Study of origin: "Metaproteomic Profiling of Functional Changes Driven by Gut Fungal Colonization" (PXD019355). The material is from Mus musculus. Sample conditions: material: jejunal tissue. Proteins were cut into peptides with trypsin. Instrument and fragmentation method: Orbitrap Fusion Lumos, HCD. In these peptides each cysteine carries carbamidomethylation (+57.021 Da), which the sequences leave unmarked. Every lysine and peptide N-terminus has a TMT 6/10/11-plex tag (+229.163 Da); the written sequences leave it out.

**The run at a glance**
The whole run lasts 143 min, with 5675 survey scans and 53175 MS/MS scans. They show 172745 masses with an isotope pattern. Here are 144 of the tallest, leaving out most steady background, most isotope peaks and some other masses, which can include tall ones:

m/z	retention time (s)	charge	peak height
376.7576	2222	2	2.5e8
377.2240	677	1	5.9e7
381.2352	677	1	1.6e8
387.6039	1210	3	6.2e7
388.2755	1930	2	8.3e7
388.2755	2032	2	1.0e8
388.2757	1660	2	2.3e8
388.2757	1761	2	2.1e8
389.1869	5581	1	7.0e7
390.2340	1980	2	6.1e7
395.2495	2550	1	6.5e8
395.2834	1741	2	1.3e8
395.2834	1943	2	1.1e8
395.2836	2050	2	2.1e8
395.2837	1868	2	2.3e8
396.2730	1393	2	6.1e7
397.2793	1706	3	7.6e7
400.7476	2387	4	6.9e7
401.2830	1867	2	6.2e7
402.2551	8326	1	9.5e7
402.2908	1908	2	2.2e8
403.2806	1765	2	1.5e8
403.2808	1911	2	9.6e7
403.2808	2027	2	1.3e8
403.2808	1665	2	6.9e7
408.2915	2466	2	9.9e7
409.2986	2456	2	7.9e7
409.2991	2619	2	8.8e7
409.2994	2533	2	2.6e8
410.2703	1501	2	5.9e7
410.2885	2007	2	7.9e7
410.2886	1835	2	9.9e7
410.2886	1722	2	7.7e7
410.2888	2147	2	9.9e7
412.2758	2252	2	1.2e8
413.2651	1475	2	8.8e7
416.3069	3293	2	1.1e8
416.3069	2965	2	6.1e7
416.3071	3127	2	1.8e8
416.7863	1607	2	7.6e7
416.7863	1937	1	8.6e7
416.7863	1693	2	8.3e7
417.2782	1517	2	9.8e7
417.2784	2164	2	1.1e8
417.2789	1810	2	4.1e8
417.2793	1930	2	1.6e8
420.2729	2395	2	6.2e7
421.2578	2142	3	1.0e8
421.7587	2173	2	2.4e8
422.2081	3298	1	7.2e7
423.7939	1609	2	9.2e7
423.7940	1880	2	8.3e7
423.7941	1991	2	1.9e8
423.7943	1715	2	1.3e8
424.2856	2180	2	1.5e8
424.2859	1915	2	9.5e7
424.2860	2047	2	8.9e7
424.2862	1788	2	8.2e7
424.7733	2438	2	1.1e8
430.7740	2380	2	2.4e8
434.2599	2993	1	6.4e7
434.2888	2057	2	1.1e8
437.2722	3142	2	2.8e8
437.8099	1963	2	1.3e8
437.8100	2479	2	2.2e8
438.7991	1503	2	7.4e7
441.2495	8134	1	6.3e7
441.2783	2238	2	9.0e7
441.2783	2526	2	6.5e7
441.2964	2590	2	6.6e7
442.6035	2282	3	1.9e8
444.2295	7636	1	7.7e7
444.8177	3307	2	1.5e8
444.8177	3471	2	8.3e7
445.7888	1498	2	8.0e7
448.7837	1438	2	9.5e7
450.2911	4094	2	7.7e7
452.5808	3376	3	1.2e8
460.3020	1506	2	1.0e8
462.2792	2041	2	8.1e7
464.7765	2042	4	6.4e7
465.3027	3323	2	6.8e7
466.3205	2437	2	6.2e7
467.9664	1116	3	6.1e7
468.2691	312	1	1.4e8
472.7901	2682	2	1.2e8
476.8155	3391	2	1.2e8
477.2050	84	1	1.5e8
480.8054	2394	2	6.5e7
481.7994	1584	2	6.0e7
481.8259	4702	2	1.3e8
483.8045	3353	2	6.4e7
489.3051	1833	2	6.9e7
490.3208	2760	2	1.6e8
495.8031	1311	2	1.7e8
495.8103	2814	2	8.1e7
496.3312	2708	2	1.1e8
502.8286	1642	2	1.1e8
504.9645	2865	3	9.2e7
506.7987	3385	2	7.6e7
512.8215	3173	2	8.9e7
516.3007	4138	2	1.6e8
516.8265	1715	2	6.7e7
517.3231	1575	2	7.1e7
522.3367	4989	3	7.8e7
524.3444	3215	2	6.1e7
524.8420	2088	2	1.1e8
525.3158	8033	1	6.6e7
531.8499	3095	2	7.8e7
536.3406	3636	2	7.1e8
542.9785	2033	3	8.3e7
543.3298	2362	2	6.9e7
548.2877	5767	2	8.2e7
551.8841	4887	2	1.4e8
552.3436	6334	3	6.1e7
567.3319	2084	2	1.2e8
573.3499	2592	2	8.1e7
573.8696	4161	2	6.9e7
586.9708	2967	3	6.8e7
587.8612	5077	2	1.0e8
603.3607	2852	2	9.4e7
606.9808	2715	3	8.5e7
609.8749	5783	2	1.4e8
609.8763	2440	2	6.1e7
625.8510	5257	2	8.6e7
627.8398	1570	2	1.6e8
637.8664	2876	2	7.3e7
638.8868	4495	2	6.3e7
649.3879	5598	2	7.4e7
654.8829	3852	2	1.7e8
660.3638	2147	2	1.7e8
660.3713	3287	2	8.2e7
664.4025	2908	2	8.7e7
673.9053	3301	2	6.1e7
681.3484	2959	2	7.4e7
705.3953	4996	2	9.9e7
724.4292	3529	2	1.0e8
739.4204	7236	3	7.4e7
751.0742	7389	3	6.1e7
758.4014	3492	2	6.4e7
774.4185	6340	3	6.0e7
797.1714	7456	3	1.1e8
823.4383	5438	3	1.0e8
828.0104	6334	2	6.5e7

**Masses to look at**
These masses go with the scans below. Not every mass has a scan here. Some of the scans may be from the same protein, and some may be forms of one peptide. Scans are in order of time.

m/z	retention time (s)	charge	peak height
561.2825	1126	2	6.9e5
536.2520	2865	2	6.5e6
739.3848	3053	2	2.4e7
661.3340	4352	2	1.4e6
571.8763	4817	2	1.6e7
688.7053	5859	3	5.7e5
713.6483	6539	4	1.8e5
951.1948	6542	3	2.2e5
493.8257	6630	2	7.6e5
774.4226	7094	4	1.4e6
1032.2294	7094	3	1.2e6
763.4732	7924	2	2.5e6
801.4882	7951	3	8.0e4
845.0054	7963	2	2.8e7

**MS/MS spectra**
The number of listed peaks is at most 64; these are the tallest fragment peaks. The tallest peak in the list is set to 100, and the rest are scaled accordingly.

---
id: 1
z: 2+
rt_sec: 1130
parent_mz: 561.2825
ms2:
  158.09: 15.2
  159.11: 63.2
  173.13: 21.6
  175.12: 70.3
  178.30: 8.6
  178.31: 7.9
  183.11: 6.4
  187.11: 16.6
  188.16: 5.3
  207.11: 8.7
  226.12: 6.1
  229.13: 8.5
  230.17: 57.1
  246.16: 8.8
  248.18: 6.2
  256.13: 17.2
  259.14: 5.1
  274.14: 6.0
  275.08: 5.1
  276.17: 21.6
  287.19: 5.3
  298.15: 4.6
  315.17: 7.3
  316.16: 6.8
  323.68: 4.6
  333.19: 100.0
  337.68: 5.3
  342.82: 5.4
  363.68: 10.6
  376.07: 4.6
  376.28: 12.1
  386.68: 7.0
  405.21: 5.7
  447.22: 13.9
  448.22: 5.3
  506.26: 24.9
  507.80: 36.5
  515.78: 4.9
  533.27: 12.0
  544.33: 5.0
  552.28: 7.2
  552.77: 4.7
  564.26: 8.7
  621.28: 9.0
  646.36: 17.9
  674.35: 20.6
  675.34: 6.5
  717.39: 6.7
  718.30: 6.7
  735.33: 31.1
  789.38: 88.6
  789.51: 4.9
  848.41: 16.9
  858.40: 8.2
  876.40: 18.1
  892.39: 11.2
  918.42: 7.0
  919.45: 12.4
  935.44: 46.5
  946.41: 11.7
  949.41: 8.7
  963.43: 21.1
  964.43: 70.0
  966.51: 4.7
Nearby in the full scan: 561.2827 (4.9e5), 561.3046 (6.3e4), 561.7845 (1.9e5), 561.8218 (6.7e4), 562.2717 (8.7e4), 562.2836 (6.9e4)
First choice: GCNLDSAR (confidence 0.99)
From: L-lactate dehydrogenase A chain (Ldha, P06151) (or a close relative)
Interpreted peaks:
158.09,y1-NH3
175.12,y1
229.13,y2-NH3
230.17,cleaved tag
246.16,y2
287.19,b1
316.16,y3-NH3
333.19,y3
447.22,b2
448.22,y4
533.27,a3
552.28,p-H2O^2
552.77,p-NH3^2
646.36,a4
674.35,b4
675.34,y6
789.38,b5
848.41,a6
858.40,b6-H2O
876.40,b6

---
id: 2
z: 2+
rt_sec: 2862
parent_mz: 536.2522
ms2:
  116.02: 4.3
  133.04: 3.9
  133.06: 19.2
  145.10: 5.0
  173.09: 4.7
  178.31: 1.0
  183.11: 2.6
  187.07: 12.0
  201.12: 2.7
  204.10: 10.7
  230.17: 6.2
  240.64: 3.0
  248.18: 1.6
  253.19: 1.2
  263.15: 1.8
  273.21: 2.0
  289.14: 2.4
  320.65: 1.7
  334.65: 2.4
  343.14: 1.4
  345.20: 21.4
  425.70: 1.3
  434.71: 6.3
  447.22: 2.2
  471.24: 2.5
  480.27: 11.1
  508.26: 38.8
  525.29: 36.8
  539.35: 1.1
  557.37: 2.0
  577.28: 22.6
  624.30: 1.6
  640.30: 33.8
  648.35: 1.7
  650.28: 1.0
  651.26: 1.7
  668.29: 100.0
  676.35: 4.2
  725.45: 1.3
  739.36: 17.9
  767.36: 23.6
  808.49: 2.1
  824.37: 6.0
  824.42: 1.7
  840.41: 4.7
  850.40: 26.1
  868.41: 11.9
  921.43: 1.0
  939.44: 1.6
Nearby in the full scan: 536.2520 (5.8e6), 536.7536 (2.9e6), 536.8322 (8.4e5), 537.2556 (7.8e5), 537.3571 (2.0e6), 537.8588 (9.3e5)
First choice: DYCVTAN (confidence 0.99)
From: L-lactate dehydrogenase A chain (Ldha, P06151)
Interpreted peaks:
133.04,Imm-C(cam)
133.06,y1
145.10,int(TA-CO)
173.09,int(TA)
183.11,int(VT-H2O)
187.07,y2-NH3
201.12,int(VT)
204.10,y2
230.17,cleaved tag
345.20,b1
480.27,a2
508.26,b2
640.30,a3
650.28,b3-H2O
668.29,b3
739.36,a4
767.36,b4
840.41,a5
850.40,b5-H2O
868.41,b5
921.43,b6-H2O
939.44,b6

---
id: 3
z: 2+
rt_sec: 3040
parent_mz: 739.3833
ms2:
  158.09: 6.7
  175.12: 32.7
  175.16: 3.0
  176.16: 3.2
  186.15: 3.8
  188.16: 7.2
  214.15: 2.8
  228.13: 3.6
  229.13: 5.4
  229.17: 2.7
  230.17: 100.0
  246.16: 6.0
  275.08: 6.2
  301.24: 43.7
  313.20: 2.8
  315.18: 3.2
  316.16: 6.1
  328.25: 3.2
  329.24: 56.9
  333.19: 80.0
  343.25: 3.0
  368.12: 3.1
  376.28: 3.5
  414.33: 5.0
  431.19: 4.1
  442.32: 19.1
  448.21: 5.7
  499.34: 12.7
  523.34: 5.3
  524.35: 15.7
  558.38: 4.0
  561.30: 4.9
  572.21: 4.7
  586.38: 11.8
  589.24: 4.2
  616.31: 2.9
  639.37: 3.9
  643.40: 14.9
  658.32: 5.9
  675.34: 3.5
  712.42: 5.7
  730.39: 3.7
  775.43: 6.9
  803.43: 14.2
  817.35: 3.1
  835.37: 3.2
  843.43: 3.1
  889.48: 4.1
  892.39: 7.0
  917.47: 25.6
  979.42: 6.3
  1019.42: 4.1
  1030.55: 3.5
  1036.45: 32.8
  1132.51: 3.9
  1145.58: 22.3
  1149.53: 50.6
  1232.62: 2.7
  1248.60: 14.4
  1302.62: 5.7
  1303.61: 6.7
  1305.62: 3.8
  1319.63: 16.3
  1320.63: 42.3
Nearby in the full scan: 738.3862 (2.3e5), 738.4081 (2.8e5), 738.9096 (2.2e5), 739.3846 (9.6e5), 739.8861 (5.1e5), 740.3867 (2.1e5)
Against scan 1, the neutral mass is about 356.20 Da heavier. Recurring here: that scan's y1, y2, y3, y4 and y6. Moved by the same mass: scan 1's b1 to 643.40 (b5 here), b2 to 803.43 (b6 here), b4 to 1030.55 (b8 here), b5 to 1145.58 (b9 here), b6 to 1232.62 (b10 here).
First choice: VIGSGCNLDSAR (confidence 0.99)
From: L-lactate dehydrogenase A chain (Ldha, P06151) (or a close relative)
Interpreted peaks:
158.09,y1-NH3
175.12,y1
228.13,int(NL)
229.13,y2-NH3
230.17,cleaved tag
246.16,y2
275.08,int(CN)
301.24,a1
315.18,y3-H2O
316.16,y3-NH3
329.24,b1
333.19,y3
414.33,a2
431.19,y4-NH3
442.32,b2
448.21,y4
499.34,b3
558.38,a4
561.30,y5
586.38,b4
643.40,b5
658.32,y6-NH3
675.34,y6
730.39,p-H2O^2
775.43,a6
803.43,b6
835.37,y7
889.48,a7
892.39,y8
917.47,b7
979.42,y9
1019.42,y10-NH3
1030.55,b8
1036.45,y10
1132.51,y11-NH3
1145.58,b9
1149.53,y11
1232.62,b10

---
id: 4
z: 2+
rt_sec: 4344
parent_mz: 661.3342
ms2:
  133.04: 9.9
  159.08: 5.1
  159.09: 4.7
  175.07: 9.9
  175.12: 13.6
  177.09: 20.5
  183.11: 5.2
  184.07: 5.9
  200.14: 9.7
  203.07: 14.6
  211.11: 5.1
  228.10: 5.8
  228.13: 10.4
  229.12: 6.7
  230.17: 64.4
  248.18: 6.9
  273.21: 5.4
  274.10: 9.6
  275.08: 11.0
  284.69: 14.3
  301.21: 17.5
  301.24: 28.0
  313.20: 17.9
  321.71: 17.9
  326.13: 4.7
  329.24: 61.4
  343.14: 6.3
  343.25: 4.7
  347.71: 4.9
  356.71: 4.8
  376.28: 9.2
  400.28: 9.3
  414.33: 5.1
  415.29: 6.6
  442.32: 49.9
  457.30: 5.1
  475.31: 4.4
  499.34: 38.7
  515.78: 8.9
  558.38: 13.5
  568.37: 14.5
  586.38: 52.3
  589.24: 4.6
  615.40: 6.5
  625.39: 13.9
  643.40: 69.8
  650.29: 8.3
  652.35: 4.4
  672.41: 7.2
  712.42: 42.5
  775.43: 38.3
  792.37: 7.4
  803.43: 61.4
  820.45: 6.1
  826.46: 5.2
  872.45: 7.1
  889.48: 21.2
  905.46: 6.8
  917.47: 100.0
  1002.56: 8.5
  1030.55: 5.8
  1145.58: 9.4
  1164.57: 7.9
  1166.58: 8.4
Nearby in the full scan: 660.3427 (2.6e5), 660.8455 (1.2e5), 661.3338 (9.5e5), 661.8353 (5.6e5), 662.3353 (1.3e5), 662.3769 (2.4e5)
Compared with scan 3, the neutral mass is about 156.10 Da lighter. The peaks in common include that scan's b2, b3, b4, b5, b6, b7, b8 and b9. Moved by the same mass: scan 3's y3 to 177.09 (y2 here).
First choice: VIGSGCNLDSA (confidence 0.99)
From: L-lactate dehydrogenase A chain (Ldha, P06151) (or a close relative)
Interpreted peaks:
133.04,Imm-C(cam)
159.08,y2-H2O
175.07,int(DS-CO)
177.09,y2
200.14,int(NL-CO)
203.07,int(DS)
228.13,int(NL)
229.12,int(LD)
230.17,cleaved tag
274.10,y3-H2O
275.08,int(CN)
301.24,a1
329.24,b1
414.33,a2
442.32,b2
499.34,b3
558.38,a4
568.37,b4-H2O
586.38,b4
615.40,a5
625.39,b5-H2O
643.40,b5
775.43,a6
803.43,b6
889.48,a7
917.47,b7
1002.56,a8
1030.55,b8
1145.58,b9

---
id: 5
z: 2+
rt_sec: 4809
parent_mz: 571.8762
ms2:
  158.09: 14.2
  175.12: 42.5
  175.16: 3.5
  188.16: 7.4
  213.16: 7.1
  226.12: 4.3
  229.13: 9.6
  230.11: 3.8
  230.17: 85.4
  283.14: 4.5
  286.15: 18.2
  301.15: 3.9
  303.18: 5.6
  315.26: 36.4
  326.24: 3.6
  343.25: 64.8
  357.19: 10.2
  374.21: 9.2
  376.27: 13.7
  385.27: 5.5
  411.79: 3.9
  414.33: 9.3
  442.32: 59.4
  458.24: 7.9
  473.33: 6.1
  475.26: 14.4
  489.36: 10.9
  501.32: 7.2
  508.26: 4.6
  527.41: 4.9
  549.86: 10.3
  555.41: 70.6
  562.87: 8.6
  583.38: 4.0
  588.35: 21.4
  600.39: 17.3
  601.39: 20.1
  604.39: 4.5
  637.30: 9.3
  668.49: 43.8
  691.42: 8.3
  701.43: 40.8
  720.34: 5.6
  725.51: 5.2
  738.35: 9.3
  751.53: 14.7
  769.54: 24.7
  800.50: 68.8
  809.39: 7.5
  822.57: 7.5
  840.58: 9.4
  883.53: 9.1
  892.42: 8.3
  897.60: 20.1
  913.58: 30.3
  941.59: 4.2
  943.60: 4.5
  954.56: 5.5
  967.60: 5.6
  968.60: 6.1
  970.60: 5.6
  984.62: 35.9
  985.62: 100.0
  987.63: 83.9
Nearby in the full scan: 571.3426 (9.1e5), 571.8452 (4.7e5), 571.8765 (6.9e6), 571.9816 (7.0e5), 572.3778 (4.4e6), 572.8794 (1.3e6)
First choice: LVIITAGAR (confidence 0.99)
From: L-lactate dehydrogenase A chain (Ldha, P06151) (or a close relative)
Interpreted peaks:
158.09,y1-NH3
175.12,y1
213.16,int(VI)
229.13,y2-NH3
230.11,int(TAG)
230.17,cleaved tag
286.15,y3-NH3
301.15,int(TAGA)
303.18,y3
315.26,a1
326.24,int(VII)
343.25,b1
357.19,y4-NH3
374.21,y4
414.33,a2
442.32,b2
458.24,y5-NH3
475.26,y5
527.41,a3
555.41,b3
562.87,p-H2O^2
588.35,y6
668.49,b4
701.43,y7
751.53,b5-H2O
769.54,b5
800.50,y8
822.57,b6-H2O
840.58,b6
897.60,b7
Probably co-isolated: DYETATLSDIK, charge 3, m/z 571.98; its peaks: y1 376.27, y2 489.36, b2 508.26, y3 604.39, b3 637.30, y4 691.42, b4 738.35, b5 809.39

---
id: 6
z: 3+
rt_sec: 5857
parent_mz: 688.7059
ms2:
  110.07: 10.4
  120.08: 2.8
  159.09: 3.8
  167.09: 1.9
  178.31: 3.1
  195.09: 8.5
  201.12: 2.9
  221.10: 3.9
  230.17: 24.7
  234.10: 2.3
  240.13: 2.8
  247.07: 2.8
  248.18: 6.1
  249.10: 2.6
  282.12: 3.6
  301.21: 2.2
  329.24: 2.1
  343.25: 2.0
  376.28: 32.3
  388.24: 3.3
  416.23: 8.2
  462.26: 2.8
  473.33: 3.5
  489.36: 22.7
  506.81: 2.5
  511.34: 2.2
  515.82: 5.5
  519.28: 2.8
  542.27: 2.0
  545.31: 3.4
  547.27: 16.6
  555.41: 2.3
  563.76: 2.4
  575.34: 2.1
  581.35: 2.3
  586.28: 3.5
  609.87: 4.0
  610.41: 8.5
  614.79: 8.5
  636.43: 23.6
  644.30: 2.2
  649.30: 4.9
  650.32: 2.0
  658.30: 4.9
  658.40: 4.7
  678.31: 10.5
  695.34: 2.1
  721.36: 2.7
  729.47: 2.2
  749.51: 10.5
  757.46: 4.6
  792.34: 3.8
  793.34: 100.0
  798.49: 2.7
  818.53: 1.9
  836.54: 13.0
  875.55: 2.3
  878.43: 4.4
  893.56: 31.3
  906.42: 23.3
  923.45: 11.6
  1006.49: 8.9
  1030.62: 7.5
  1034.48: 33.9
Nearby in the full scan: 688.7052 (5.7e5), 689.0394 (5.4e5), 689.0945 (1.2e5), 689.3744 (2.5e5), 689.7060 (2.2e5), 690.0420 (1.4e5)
First choice: GEMMDLQHGSLFLK (confidence 0.99)
From: L-lactate dehydrogenase A chain (Ldha, P06151)
Interpreted peaks:
110.07,Imm-H
120.08,Imm-F
167.09,int(HG-CO)
195.09,int(HG)
201.12,int(SL)
230.17,cleaved tag
247.07,int(MD)
282.12,int(HGS)
376.28,y1
388.24,a2
416.23,b2
489.36,y2
506.81,y7-H2O^2
515.82,y7^2
519.28,a3
547.27,b3
586.28,b8^2
614.79,b9^2
636.43,y3
649.30,b10-H2O^2
650.32,a4
658.30,b10^2
678.31,b4
749.51,y4
793.34,b5
818.53,y5-H2O
836.54,y5
875.55,y6-H2O
878.43,a6
893.56,y6
906.42,b6
1006.49,a7
1030.62,y7
1034.48,b7

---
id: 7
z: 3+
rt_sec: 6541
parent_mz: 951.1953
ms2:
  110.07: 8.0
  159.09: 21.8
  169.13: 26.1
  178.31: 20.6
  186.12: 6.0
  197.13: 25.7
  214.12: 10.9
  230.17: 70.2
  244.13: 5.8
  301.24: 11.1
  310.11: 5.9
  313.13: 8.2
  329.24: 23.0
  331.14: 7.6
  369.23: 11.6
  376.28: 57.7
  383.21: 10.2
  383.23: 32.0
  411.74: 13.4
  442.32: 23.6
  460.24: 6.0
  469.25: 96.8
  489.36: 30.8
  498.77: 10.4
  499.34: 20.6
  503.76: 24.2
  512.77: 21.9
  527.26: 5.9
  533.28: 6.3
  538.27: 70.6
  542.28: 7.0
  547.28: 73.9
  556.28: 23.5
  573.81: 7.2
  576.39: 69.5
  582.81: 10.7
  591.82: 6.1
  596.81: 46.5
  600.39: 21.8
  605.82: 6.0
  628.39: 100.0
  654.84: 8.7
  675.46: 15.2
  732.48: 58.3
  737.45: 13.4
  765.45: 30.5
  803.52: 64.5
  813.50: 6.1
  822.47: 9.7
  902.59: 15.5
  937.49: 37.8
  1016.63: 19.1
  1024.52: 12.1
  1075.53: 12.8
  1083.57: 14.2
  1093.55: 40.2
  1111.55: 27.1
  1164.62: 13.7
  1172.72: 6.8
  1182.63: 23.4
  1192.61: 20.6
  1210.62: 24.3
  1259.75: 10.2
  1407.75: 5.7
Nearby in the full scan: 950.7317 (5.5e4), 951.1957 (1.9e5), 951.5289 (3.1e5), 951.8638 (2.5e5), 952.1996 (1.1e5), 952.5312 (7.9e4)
First choice: VLGEHGDSSVPVWSGVNVAGVSLK (confidence 0.99)
From: L-lactate dehydrogenase A chain (Ldha, P06151)
Interpreted peaks:
110.07,Imm-H
159.09,Imm-W
169.13,int(VP-CO)
186.12,int(VN-CO)
197.13,int(VP)
214.12,int(VN)
230.17,cleaved tag
244.13,int(SGV)
301.24,a1
310.11,int(HGD)
313.13,int(WSG-H2O)
329.24,b1
331.14,int(WSG)
376.28,y1
383.21,int(PVW)
383.23,b5^2
411.74,b6^2
442.32,b2
460.24,b7-H2O^2
469.25,b7^2
489.36,y2
499.34,b3
503.76,b8-H2O^2
512.77,b8^2
527.26,int(PVWSG)
547.28,b9-H2O^2
556.28,b9^2
576.39,y3
596.81,b10-H2O^2
600.39,a4
605.82,b10^2
628.39,b4
675.46,y4
732.48,y5
737.45,a5
765.45,b5
803.52,y6
822.47,b6
902.59,y7
937.49,b7
1016.63,y8
1024.52,b8
1083.57,a9
1093.55,b9-H2O
1111.55,b9
1172.72,y10
1182.63,a10
1192.61,b10-H2O
1210.62,b10
1259.75,y11

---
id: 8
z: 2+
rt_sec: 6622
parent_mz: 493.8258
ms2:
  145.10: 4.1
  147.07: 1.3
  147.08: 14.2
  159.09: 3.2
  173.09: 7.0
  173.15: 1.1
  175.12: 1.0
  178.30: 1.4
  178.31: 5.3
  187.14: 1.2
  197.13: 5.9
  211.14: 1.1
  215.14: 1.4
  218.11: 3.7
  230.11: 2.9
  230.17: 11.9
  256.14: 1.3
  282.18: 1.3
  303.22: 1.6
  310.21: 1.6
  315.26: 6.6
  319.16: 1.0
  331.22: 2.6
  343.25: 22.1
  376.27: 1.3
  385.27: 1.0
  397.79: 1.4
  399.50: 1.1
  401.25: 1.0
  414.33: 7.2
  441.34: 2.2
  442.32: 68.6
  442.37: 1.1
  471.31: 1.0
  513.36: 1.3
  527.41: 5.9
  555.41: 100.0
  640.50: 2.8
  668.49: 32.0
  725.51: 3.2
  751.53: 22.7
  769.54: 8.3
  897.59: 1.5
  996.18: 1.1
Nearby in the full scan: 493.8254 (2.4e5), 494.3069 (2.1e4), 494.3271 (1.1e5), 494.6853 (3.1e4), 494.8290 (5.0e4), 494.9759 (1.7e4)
Relative to scan 5, the neutral mass is about 156.10 Da lighter. Recurring here: scan 5's b1, b2, b3, b4, b5 and b7. Moved by the same mass: scan 5's y3 to 147.08 (y2 here), y4 to 218.11 (y3 here), y5 to 319.16 (y4 here).
First choice: LVIITAGA (confidence 0.99)
From: L-lactate dehydrogenase A chain (Ldha, P06151) (or a close relative)
Interpreted peaks:
145.10,int(TA-CO)
147.08,y2
173.09,int(TA)
187.14,int(IT-CO)
197.13,int(IT-H2O)
215.14,int(IT)
218.11,y3
230.11,int(TAG)
230.17,cleaved tag
315.26,a1
319.16,y4
343.25,b1
414.33,a2
442.32,b2
527.41,a3
555.41,b3
640.50,a4
668.49,b4
751.53,b5-H2O
769.54,b5
897.59,b7

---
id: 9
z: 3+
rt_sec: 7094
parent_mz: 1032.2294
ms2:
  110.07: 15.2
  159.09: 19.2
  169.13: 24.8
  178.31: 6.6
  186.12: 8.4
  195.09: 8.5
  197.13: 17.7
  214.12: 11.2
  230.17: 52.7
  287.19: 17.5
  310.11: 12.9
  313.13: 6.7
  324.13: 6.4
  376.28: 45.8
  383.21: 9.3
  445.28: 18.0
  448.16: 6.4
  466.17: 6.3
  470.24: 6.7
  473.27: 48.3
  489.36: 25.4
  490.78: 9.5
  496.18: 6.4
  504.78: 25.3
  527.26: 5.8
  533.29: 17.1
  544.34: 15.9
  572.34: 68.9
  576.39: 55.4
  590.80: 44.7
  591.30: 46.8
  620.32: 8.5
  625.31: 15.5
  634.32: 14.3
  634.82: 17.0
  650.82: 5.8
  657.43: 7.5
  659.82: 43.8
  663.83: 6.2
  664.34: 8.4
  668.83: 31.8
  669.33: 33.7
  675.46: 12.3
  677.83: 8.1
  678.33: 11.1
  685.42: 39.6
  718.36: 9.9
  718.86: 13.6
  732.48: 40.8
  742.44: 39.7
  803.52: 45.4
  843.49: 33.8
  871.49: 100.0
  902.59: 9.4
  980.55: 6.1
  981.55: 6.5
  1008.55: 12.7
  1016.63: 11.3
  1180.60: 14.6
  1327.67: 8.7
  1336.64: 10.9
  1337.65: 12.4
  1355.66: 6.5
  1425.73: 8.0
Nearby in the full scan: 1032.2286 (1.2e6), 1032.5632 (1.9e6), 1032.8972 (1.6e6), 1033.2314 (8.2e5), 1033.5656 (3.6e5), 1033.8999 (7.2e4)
Against scan 7, the neutral mass is about 243.10 Da heavier. Recurring here: that scan's y1, y2, y3, y4, y5, y6, y7 and y8. Moved by the same mass: scan 7's b1 to 572.34 (b3 here), b2 to 685.42 (b4 here), b3 to 742.44 (b5 here), b4 to 871.49 (b6 here), b5 to 1008.55 (b7 here).
First choice: GWVLGEHGDSSVPVWSGVNVAGVSLK (confidence 0.99)
From: L-lactate dehydrogenase A chain (Ldha, P06151)
Interpreted peaks:
110.07,Imm-H
159.09,Imm-W
169.13,int(VP-CO)
186.12,int(VN-CO)
195.09,int(HG)
197.13,int(VP)
214.12,int(VN)
230.17,cleaved tag
287.19,b1
310.11,int(HGD)
324.13,int(GEH)
376.28,y1
383.21,int(PVW)
445.28,a2
470.24,int(PVWS)
473.27,b2
489.36,y2
504.78,b7^2
527.26,int(PVWSG)
533.29,b8^2
544.34,a3
572.34,b3
576.39,y3
590.80,b9^2
591.30,b9^2 isotope
625.31,b10-H2O^2
634.32,b10^2
634.82,b10^2 isotope
657.43,a4
668.83,b11-H2O^2
669.33,b11-H2O^2 isotope
675.46,y4
677.83,b11^2
678.33,b11^2 isotope
685.42,b4
718.36,b12-H2O^2
718.86,b12-H2O^2 isotope
732.48,y5
742.44,b5
803.52,y6
843.49,a6
871.49,b6
902.59,y7
980.55,a7
981.55,a7 isotope
1008.55,b7
1016.63,y8
1180.60,b9
1336.64,b11-H2O
1337.65,b11-H2O isotope

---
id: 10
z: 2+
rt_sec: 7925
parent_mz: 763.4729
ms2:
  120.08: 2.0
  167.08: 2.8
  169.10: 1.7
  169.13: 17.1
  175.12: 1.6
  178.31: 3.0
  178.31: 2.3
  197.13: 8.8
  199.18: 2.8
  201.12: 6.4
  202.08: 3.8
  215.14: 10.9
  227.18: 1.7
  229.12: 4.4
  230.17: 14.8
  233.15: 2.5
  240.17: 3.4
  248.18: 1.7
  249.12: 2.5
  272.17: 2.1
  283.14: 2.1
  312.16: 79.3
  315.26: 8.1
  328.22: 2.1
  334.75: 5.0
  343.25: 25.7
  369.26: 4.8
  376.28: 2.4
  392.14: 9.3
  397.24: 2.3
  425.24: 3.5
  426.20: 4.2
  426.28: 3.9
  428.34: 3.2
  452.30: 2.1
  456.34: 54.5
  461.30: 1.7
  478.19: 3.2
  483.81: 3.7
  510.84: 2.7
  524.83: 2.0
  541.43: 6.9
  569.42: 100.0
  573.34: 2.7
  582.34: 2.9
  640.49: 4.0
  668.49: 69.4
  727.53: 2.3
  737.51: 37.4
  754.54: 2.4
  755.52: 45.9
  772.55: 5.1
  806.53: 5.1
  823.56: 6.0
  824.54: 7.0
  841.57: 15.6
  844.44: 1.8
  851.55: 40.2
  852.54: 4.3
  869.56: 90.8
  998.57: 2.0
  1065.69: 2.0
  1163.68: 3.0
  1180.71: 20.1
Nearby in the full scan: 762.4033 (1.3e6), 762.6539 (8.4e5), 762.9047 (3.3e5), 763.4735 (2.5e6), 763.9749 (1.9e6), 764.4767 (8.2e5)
First choice: LLIVSNPVDILT (confidence 0.99)
From: L-lactate dehydrogenase A chain (Ldha, P06151)
Interpreted peaks:
169.13,int(PV-CO)
197.13,int(PV)
199.18,int(LI-CO)
201.12,int(DI-CO)
202.08,int(SN)
215.14,y2-H2O
227.18,int(LI)
229.12,int(DI)
230.17,cleaved tag
233.15,y2
312.16,int(PVD)
315.26,a1
328.22,y3-H2O
343.25,b1
425.24,int(PVDI)
426.20,int(NPVD)
428.34,a2
456.34,b2
541.43,a3
569.42,b3
640.49,a4
668.49,b4
727.53,a5
737.51,b5-H2O
755.52,b5
841.57,a6
851.55,b6-H2O
852.54,b6-NH3
869.56,b6
1065.69,b8
1163.68,b9-NH3
1180.71,b9

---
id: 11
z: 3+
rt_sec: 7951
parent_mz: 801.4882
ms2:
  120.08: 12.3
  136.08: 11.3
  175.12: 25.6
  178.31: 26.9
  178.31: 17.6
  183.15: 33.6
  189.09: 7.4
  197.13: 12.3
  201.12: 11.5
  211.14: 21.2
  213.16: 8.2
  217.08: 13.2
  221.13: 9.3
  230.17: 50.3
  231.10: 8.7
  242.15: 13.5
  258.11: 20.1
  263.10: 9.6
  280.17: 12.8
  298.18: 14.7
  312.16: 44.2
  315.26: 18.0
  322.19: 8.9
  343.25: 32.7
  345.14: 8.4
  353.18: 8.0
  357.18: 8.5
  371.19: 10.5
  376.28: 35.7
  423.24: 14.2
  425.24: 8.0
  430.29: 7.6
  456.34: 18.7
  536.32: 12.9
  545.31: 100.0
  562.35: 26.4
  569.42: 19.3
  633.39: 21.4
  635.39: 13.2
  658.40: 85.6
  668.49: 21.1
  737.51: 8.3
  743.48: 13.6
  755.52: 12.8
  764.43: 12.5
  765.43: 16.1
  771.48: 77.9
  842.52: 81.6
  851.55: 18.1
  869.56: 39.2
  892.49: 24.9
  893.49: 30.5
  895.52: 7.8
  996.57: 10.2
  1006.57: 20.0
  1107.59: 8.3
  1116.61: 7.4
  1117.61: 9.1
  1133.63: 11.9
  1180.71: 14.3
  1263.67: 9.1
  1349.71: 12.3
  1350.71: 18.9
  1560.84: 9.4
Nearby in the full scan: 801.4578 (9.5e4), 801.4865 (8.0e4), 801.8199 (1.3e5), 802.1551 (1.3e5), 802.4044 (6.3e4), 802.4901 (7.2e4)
Compared with scan 10, this peptide measures about 876.51 Da heavier. The peaks in common include scan 10's b1, b2, b3, b4, b5, b6 and b9.
First choice: LLIVSNPVDILTYVAWK (confidence 0.99)
From: L-lactate dehydrogenase A chain (Ldha, P06151)
Interpreted peaks:
136.08,Imm-Y
230.17,cleaved tag
312.16,int(PVD)
315.26,a1
343.25,b1
376.28,y1
425.24,int(PVDI)
456.34,b2
562.35,y2
569.42,b3
633.39,y3
668.49,b4
737.51,b5-H2O
755.52,b5
851.55,b6-H2O
869.56,b6
895.52,y5
996.57,y6
1180.71,b9

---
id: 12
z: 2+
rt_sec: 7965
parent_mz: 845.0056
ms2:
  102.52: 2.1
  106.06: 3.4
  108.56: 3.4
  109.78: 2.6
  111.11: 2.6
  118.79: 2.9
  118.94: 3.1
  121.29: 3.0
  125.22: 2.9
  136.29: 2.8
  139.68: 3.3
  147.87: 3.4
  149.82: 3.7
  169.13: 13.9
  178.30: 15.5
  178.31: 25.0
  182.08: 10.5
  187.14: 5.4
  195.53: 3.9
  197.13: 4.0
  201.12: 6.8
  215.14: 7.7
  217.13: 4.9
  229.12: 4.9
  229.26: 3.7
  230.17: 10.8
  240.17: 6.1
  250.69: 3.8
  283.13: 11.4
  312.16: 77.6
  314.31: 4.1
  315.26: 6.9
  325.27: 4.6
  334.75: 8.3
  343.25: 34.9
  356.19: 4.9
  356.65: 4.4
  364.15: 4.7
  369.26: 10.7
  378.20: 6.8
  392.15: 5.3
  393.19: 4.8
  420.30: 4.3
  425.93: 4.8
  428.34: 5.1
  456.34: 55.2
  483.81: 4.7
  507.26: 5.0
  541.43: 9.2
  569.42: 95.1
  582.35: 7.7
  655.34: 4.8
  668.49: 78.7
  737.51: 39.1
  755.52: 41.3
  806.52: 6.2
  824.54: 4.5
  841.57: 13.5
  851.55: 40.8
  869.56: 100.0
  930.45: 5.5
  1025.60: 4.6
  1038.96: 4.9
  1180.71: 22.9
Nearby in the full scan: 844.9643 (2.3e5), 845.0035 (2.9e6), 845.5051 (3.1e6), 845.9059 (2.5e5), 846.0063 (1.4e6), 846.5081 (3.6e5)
Against scan 10, this peptide measures about 163.07 Da heavier. Recurring here: that scan's b1, b2, b3, b4, b5, b6 and b9.
First choice: LLIVSNPVDILTY (confidence 0.99)
From: L-lactate dehydrogenase A chain (Ldha, P06151)
Interpreted peaks:
169.13,int(PV-CO)
182.08,y1
187.14,int(LT-CO)
197.13,int(PV)
201.12,int(DI-CO)
215.14,int(LT)
229.12,int(DI)
230.17,cleaved tag
283.13,y2
312.16,int(PVD)
315.26,a1
343.25,b1
378.20,y3-H2O
428.34,a2
456.34,b2
541.43,a3
569.42,b3
668.49,b4
737.51,b5-H2O
755.52,b5
841.57,a6
851.55,b6-H2O
869.56,b6
1180.71,b9

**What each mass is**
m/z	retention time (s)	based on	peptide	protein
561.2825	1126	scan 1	GCNLDSAR	Ldha (or a close relative)
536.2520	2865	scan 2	DYCVTAN	Ldha
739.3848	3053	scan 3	VIGSGCNLDSAR	Ldha (or a close relative)
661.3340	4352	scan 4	VIGSGCNLDSA	Ldha (or a close relative)
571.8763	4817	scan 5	LVIITAGAR	Ldha (or a close relative)
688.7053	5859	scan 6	GEMMDLQHGSLFLK	Ldha
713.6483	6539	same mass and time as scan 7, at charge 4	VLGEHGDSSVPVWSGVNVAGVSLK	Ldha
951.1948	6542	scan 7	VLGEHGDSSVPVWSGVNVAGVSLK	Ldha
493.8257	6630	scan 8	LVIITAGA	Ldha (or a close relative)
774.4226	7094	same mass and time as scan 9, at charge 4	GWVLGEHGDSSVPVWSGVNVAGVSLK	Ldha
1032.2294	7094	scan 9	GWVLGEHGDSSVPVWSGVNVAGVSLK	Ldha
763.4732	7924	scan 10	LLIVSNPVDILT	Ldha
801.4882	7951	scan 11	LLIVSNPVDILTYVAWK	Ldha
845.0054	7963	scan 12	LLIVSNPVDILTY	Ldha

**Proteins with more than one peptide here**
- Scans 1, 2, 3, 4, 5, 6, 7, 8, 9, 10, 11 and 12: 12 peptides of L-lactate dehydrogenase A chain (Ldha, P06151). These scans cover residues 60-73, 82-88, 91-99, 133-149, 158-169 and 187-212 of its 332 residues. 5 of the peptides could also come from a close relative.